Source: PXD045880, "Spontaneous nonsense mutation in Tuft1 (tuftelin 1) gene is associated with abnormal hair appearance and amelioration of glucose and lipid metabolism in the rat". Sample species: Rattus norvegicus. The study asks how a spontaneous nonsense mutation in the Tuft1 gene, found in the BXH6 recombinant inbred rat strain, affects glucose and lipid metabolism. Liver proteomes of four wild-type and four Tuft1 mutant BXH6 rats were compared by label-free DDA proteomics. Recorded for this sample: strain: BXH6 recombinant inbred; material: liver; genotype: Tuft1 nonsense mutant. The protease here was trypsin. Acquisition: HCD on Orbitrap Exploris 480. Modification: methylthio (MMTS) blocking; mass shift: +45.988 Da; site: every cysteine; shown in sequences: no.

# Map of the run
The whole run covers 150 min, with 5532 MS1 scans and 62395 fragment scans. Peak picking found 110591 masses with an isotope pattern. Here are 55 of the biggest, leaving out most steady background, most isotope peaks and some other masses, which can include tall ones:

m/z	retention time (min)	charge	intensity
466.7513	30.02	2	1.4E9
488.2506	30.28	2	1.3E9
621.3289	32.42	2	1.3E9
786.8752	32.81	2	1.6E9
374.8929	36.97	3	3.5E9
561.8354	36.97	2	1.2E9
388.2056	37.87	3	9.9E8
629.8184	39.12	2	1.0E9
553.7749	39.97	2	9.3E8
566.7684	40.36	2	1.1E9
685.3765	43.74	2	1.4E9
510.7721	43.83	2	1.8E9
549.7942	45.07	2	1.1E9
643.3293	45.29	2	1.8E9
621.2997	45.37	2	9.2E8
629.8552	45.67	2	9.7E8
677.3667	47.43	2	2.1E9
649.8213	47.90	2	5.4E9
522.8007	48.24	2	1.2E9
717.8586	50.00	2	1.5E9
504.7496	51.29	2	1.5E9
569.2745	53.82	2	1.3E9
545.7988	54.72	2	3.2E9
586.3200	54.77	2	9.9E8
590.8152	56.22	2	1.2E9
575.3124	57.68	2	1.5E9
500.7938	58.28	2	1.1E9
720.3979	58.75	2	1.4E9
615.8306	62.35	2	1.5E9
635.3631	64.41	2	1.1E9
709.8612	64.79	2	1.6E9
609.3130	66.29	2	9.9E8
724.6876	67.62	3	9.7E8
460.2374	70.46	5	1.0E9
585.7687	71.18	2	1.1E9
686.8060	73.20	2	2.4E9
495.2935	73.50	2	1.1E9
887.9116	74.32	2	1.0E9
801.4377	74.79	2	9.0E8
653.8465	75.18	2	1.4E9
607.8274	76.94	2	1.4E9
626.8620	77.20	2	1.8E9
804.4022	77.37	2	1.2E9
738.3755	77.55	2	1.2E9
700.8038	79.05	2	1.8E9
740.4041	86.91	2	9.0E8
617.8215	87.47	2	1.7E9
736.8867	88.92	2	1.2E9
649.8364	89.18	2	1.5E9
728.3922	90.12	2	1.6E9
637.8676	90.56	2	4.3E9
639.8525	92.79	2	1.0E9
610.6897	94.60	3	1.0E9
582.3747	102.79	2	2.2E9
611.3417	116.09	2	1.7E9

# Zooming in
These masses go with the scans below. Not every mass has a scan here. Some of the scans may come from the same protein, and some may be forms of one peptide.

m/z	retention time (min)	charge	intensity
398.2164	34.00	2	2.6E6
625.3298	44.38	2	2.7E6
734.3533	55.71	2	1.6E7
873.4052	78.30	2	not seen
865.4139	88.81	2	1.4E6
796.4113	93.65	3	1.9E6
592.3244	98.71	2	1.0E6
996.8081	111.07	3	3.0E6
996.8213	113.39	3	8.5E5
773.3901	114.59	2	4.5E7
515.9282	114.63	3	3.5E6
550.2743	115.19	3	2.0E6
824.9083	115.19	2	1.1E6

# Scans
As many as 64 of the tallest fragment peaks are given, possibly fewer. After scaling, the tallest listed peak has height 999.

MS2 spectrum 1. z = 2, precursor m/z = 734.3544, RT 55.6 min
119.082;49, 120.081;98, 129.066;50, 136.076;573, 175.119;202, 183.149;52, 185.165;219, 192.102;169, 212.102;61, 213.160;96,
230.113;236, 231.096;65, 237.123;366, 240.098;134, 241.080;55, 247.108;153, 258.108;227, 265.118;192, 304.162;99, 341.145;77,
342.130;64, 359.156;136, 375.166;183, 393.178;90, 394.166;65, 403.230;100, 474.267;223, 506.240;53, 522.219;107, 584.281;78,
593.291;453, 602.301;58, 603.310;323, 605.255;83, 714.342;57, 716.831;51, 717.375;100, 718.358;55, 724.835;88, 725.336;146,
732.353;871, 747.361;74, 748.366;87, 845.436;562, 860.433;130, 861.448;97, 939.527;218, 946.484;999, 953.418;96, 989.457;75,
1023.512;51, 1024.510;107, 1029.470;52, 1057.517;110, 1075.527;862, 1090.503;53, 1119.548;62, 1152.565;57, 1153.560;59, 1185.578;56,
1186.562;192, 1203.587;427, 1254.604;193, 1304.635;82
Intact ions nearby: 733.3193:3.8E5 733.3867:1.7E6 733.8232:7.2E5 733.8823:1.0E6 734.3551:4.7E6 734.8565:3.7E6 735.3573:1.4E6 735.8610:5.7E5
Top candidate: YTQETIEEAVER 99%
Protein: von Willebrand factor A domain-containing protein 5A (Vwa5a, Q75WE7)
What each peak is: 175.119 -> y1, 304.162 -> y2, 403.230 -> y3, 474.267 -> y4, 603.310 -> y5, 732.353 -> y6, 845.436 -> y7, 946.484 -> y8, 1075.527 -> y9, 1203.587 -> y10, 602.301 -> y10^2, 1304.635 -> y11, 265.118 -> b2, 393.178 -> b3, 522.219 -> b4, 714.342 -> y6-18, 1057.517 -> y9-18, 1185.578 -> y10-18, 1186.562 -> y10-17, 593.291 -> y10-18^2, 247.108 -> b2-18, 375.166 -> b3-18, 605.255 -> b5-18, 237.123 -> a2, 212.102 -> int. TQ-18, 230.113 -> int. TQ, 231.096 -> int. ET, 240.098 -> int. QE-18, 258.108 -> int. QE, 341.145 -> int. TQE-18, 359.156 -> int. TQE, 136.076 -> imm(Y)

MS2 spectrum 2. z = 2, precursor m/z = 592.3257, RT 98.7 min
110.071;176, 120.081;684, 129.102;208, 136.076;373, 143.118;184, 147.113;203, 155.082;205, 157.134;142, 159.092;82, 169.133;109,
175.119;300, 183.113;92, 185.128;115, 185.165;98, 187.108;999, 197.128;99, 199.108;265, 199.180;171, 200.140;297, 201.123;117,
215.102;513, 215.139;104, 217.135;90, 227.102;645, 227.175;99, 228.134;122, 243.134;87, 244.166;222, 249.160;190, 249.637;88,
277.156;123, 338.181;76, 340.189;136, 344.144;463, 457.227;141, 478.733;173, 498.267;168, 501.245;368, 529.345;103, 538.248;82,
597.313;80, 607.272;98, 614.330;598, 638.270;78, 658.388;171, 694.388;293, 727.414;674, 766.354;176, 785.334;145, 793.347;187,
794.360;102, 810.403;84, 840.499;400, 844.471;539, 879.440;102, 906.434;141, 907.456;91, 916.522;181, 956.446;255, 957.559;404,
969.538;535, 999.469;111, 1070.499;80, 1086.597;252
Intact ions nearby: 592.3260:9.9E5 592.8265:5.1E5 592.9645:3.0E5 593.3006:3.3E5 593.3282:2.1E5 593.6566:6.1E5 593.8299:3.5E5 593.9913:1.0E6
Top candidate: DVELLIYYR 99%
Protein: von Willebrand factor A domain-containing protein 5A (Vwa5a, Q75WE7)
What each peak is: 175.119 -> y1, 338.181 -> y2, 501.245 -> y3, 614.330 -> y4, 727.414 -> y5, 840.499 -> y6, 969.538 -> y7, 215.102 -> b2, 344.144 -> b3, 457.227 -> b4, 187.108 -> a2, 136.076 -> imm(Y)

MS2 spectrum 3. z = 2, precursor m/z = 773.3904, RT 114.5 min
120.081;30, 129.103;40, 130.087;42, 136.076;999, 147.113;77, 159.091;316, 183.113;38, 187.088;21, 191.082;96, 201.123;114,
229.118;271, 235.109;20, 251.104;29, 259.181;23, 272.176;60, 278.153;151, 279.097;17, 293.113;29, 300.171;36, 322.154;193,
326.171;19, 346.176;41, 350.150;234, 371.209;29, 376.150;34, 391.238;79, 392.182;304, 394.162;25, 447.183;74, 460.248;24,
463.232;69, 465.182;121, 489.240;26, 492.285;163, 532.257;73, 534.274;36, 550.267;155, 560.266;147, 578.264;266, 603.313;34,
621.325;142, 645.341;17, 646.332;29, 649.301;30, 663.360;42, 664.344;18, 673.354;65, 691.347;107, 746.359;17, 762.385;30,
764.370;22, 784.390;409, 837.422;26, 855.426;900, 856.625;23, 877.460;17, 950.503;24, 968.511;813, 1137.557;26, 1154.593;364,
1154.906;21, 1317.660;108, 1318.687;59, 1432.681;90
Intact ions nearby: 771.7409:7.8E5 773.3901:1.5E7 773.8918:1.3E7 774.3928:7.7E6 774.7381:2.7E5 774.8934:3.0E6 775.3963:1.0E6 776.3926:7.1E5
Top candidate: LDYWLAYETIMK 99%
Protein: L-gulonolactone oxidase (Gulo, P10867)
What each peak is: 147.113 -> y1, 278.153 -> y2, 391.238 -> y3, 492.285 -> y4, 621.325 -> y5, 784.390 -> y6, 855.426 -> y7, 968.511 -> y8, 1154.593 -> y9, 1317.660 -> y10, 1432.681 -> y11, 229.118 -> b2, 392.182 -> b3, 578.264 -> b4, 691.347 -> b5, 762.385 -> b6, 129.103 -> y1-18, 130.087 -> y1-17, 603.313 -> y5-18, 837.422 -> y7-18, 950.503 -> y8-18, 1137.557 -> y9-17, 201.123 -> a2, 550.267 -> a4, 235.109 -> int. AY, 251.104 -> int. DY-28, 272.176 -> int. WL-28, 279.097 -> int. DY, 293.113 -> int. YE, 300.171 -> int. WL, 322.154 -> int. YW-28, 350.150 -> int. YW, 371.209 -> int. WLA, 376.150 -> int. YET-18, 394.162 -> int. YET, 463.232 -> int. YWL, 534.274 -> int. YWLA, 136.076 -> imm(Y), 159.091 -> imm(W)

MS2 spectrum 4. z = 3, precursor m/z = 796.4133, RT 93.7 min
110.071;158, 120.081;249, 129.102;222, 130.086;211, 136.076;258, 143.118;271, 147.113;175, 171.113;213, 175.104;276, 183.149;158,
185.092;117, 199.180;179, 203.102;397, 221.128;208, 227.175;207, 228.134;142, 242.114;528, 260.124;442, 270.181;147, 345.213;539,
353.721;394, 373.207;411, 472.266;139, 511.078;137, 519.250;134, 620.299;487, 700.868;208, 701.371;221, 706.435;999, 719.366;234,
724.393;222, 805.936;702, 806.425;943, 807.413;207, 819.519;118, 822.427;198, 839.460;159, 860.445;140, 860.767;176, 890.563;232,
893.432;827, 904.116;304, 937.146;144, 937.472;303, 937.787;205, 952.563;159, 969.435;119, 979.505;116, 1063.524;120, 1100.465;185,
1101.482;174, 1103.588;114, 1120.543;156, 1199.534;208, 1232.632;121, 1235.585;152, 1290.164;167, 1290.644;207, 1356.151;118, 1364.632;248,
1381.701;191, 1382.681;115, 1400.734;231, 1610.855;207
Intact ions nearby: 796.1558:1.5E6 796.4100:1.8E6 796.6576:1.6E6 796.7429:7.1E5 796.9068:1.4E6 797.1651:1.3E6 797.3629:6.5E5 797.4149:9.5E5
Top candidate: ILANLEQGLAEDGGLSSVTQESR 99%
Protein: Trafficking protein particle complex subunit 12 (Trappc12, A0A8I6A729)
What each peak is: 519.250 -> y4, 620.299 -> y5, 719.366 -> y6, 893.432 -> y8, 1063.524 -> y10, 1120.543 -> y11, 1235.585 -> y12, 1364.632 -> y13, 227.175 -> b2, 839.460 -> b8, 1381.701 -> b14, 822.427 -> b8-17, 199.180 -> a2, 228.134 -> int. GGL

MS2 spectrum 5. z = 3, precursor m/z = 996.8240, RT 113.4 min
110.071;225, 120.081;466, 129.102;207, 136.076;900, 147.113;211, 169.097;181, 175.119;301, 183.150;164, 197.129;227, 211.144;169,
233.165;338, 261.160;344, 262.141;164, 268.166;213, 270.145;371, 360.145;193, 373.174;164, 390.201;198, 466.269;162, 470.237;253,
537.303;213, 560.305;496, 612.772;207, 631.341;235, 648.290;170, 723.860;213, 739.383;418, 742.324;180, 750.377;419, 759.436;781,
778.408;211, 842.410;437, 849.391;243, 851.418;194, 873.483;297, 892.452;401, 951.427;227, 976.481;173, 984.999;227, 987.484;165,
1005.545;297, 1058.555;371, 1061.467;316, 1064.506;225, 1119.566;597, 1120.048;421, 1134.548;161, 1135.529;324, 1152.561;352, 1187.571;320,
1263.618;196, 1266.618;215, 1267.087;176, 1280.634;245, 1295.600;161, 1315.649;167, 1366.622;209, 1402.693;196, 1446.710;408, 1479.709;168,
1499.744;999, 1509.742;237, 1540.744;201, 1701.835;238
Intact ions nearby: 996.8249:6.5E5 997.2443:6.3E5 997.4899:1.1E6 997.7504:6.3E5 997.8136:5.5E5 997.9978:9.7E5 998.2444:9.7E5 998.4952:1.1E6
Top candidate: LLTM[Oxidation]EMNPDYAAITQQM[Oxidation]LNFAGLQDK 50% / LLTMEM[Oxidation]NPDYAAITQQM[Oxidation]LNFAGLQDK 35%
Protein: Catechol O-methyltransferase (Comt, P22734)
What each peak is (top candidate): 147.113 -> y1, 262.141 -> y2, 390.201 -> y3, 560.305 -> y5, 631.341 -> y6, 778.408 -> y7, 892.452 -> y8, 1005.545 -> y9, 1152.561 -> y10, 1280.634 -> y11, 1509.742 -> y13, 849.391 -> b7, 1061.467 -> b9, 1366.622 -> b12, 1479.709 -> b13, 129.102 -> y1-18, 373.174 -> y3-17, 1134.548 -> y10-18, 1135.529 -> y10-17, 1263.618 -> y11-17, 120.081 -> imm(F), 136.076 -> imm(Y)

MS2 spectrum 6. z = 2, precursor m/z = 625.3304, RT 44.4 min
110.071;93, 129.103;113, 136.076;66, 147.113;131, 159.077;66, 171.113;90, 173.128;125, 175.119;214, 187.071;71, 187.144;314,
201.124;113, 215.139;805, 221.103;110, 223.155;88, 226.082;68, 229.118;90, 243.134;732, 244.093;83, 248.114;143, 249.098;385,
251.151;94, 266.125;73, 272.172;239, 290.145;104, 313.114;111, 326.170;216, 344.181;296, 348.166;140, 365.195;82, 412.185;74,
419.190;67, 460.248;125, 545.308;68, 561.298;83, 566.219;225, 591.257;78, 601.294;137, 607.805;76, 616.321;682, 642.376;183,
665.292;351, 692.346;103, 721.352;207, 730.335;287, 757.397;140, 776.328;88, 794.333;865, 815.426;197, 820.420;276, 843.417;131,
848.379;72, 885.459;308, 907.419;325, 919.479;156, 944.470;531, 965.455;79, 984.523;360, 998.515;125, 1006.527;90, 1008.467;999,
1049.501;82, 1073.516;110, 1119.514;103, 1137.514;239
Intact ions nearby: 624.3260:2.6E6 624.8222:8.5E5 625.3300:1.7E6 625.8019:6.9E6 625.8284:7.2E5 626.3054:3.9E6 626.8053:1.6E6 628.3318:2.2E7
Top candidate: QHVQDWAIPR 99%
Protein: L-gulonolactone oxidase (Gulo, P10867)
What each peak is: 175.119 -> y1, 272.172 -> y2, 642.376 -> y5, 757.397 -> y6, 885.459 -> y7, 984.523 -> y8, 561.298 -> y9^2, 266.125 -> b2, 365.195 -> b3, 248.114 -> b2-18, 249.098 -> b2-17, 348.166 -> b3-17, 591.257 -> b5-17, 848.379 -> b7-17, 616.321 -> prec-18^2, 110.071 -> imm(H)

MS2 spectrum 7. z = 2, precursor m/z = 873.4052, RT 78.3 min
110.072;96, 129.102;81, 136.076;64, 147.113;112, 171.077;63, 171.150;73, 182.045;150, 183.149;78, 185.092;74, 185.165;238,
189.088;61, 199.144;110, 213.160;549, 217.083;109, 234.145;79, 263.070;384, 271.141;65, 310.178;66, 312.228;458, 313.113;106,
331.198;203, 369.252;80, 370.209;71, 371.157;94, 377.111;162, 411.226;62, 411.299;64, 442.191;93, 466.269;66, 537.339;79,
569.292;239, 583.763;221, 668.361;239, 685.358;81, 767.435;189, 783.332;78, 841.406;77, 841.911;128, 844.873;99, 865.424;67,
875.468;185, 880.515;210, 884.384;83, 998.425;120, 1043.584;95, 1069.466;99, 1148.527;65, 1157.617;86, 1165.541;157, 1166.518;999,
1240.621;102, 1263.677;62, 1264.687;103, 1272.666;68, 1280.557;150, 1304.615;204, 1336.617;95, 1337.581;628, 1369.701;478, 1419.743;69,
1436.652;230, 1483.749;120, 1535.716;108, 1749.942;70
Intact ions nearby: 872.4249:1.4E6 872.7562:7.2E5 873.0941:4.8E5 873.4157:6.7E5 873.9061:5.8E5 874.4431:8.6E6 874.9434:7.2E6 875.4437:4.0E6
Top candidate: DM[Oxidation]NPDNYLVVSATYK 99%
Protein: Similar to growth arrest-specific protein 2-mouse (Predicted), isoform CRA_b (Gas2, A6JBH5)
What each peak is: 147.113 -> y1, 310.178 -> y2, 411.226 -> y3, 569.292 -> y5, 668.361 -> y6, 767.435 -> y7, 880.515 -> y8, 1043.584 -> y9, 1157.617 -> y10, 1272.666 -> y11, 1369.701 -> y12, 685.358 -> y12^2, 1483.749 -> y13, 263.070 -> b2, 377.111 -> b3, 1436.652 -> b13, 129.102 -> y1-18, 313.113 -> b3-64, 1535.716 -> b14-64, 841.406 -> prec-64^2, 312.228 -> int. LVV, 136.076 -> imm(Y), 841.911 -> prec-64^2+i

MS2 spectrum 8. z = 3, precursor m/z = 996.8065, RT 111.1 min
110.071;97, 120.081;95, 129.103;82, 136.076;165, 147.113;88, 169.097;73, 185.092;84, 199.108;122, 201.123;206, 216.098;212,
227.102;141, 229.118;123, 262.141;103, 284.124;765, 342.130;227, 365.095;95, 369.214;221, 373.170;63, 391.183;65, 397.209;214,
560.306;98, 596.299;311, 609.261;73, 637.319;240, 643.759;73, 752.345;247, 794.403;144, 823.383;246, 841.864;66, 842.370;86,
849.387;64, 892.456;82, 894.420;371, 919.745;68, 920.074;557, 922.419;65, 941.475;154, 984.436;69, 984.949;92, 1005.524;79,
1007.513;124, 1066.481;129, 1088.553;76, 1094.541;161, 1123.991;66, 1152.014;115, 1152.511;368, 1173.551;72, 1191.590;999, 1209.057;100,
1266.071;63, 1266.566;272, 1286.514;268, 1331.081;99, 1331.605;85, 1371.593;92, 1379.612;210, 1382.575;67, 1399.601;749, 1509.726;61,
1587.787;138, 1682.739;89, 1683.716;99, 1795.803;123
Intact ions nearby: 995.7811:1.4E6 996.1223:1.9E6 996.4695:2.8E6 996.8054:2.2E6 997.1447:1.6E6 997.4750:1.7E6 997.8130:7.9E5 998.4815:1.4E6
Top candidate: LLTM[Oxidation]EMNPDYAAITQQM[Oxidation]LNFAGLQDK 50% / LLTMEM[Oxidation]NPDYAAITQQM[Oxidation]LNFAGLQDK 35%
Protein: Catechol O-methyltransferase (Comt, P22734)
What each peak is (top candidate): 147.113 -> y1, 262.141 -> y2, 560.306 -> y5, 892.456 -> y8, 1005.524 -> y9, 1509.726 -> y13, 849.387 -> b7, 129.103 -> y1-18, 373.170 -> y3-17, 120.081 -> imm(F), 136.076 -> imm(Y)

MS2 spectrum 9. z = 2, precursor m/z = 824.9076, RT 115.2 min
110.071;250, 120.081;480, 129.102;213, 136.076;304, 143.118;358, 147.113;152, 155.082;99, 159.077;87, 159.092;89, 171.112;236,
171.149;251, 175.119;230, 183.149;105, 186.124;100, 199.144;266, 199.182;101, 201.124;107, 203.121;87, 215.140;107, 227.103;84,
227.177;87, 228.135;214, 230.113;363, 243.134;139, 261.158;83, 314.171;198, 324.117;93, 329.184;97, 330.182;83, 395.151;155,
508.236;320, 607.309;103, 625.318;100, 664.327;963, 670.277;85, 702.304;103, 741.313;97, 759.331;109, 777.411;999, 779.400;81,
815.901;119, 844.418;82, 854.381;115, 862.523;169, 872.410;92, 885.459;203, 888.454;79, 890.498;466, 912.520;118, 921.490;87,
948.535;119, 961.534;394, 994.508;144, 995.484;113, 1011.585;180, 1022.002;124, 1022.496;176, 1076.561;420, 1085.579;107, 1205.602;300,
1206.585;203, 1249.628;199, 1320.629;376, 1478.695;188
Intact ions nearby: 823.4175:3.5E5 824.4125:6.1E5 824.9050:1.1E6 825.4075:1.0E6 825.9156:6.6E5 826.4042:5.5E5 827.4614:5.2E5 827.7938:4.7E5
Top candidate: GLGTDEDAIIGVLACR 99%
Protein: Annexin A4 (Anxa4, P55260)
What each peak is: 175.119 -> y1, 324.117 -> y2, 395.151 -> y3, 508.236 -> y4, 607.309 -> y5, 664.327 -> y6, 777.411 -> y7, 890.498 -> y8, 961.534 -> y9, 1076.561 -> y10, 1205.602 -> y11, 1320.629 -> y12, 1478.695 -> y14, 171.112 -> b2, 228.135 -> b3, 329.184 -> b4, 872.410 -> b9, 670.277 -> b7-18, 741.313 -> b8-18, 854.381 -> b9-18, 143.118 -> a2, 815.901 -> prec-18^2, 159.077 -> int. GT, 199.182 -> int. II-28, 227.177 -> int. II

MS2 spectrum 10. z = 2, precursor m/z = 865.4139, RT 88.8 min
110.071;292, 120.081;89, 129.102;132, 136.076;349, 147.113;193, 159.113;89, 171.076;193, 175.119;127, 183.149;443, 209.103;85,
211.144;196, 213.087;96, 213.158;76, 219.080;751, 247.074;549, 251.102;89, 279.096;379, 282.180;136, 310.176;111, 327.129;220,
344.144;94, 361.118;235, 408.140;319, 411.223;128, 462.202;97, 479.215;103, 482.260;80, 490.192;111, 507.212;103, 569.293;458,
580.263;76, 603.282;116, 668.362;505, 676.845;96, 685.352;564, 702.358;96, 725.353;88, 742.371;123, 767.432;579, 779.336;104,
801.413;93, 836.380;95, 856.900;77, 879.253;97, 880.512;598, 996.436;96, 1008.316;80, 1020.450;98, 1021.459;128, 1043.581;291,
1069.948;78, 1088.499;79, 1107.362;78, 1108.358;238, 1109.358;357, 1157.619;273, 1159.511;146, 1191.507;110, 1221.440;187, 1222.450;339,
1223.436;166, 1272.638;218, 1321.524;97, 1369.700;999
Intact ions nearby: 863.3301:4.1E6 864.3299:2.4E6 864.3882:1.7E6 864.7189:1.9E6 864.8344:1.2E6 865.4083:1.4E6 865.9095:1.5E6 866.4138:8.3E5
Relative to scan 7, the neutral mass is about 15.98 Da lighter. Shared peaks include scan 7's y6, y7, y8, y9, y10, y11, y12 and y12^2.
Top candidate: DMNPDNYLVVSATYK 99%
Protein: Similar to growth arrest-specific protein 2-mouse (Predicted), isoform CRA_b (Gas2, A6JBH5)
What each peak is: 147.113 -> y1, 310.176 -> y2, 411.223 -> y3, 482.260 -> y4, 569.293 -> y5, 668.362 -> y6, 767.432 -> y7, 880.512 -> y8, 1043.581 -> y9, 1157.619 -> y10, 1272.638 -> y11, 1369.700 -> y12, 685.352 -> y12^2, 742.371 -> y13^2, 247.074 -> b2, 361.118 -> b3, 129.102 -> y1-18, 676.845 -> y12-17^2, 219.080 -> a2, 856.900 -> prec-17^2, 213.087 -> int. PD, 213.158 -> int. LV, 327.129 -> int. NPD, 490.192 -> int. PDNY, 136.076 -> imm(Y)

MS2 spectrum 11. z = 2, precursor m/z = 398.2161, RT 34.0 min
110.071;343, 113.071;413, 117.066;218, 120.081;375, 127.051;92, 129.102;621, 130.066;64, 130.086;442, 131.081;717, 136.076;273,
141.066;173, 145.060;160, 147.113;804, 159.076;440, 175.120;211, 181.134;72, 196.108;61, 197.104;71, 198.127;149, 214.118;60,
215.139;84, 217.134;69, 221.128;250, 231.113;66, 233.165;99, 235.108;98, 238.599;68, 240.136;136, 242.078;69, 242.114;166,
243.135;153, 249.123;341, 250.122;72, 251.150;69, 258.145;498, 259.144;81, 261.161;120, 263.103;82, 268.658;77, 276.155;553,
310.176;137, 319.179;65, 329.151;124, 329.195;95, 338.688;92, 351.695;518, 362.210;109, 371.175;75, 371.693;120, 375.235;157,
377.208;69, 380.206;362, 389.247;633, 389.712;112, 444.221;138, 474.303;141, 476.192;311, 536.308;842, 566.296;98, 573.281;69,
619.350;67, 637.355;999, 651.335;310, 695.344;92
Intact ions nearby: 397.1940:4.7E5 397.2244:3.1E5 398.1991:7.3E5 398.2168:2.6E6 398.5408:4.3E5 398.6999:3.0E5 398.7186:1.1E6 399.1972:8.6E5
Top candidate: GTTFLEK 98%
Protein: Torsin-1A-interacting protein 1 (Tor1aip1, Q5PQX1)
What each peak is: 147.113 -> y1, 276.155 -> y2, 536.308 -> y4, 268.658 -> y4^2, 637.355 -> y5, 319.179 -> y5^2, 159.076 -> b2, 129.102 -> y1-18, 130.086 -> y1-17, 258.145 -> y2-18, 619.350 -> y5-18, 310.176 -> y5-18^2, 141.066 -> b2-18, 242.114 -> b3-18, 131.081 -> a2, 215.139 -> int. LE-28, 221.128 -> int. TF-28, 231.113 -> int. TF-18, 233.165 -> int. FL-28, 243.135 -> int. LE, 249.123 -> int. TF, 261.161 -> int. FL, 362.210 -> int. TFL, 120.081 -> imm(F)

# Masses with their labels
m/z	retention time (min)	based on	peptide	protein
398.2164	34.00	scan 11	GTTFLEK	Tor1aip1
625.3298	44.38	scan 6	QHVQDWAIPR	Gulo
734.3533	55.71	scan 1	YTQETIEEAVER	Vwa5a
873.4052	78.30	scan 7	DM[Oxidation]NPDNYLVVSATYK	Gas2
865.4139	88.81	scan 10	DMNPDNYLVVSATYK	Gas2
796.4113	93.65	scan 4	ILANLEQGLAEDGGLSSVTQESR	Trappc12
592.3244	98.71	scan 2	DVELLIYYR	Vwa5a
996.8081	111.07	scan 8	LLTM[Oxidation]EMNPDYAAITQQM[Oxidation]LNFAGLQDK (site uncertain)	Comt
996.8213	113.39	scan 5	LLTM[Oxidation]EMNPDYAAITQQM[Oxidation]LNFAGLQDK (site uncertain)	Comt
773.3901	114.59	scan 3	LDYWLAYETIMK	Gulo
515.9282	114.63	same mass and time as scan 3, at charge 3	LDYWLAYETIMK	Gulo
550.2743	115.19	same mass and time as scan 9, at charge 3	GLGTDEDAIIGVLACR	Anxa4
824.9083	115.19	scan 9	GLGTDEDAIIGVLACR	Anxa4

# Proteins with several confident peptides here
- Scans 1 and 2: 2 peptides of von Willebrand factor A domain-containing protein 5A (Vwa5a, Q75WE7). These scans cover residues 227-235 and 345-356 of its 822 residues.
- Scans 3 and 6: 2 peptides of L-gulonolactone oxidase (Gulo, P10867). These scans cover residues 304-313 and 377-388 of its 440 residues.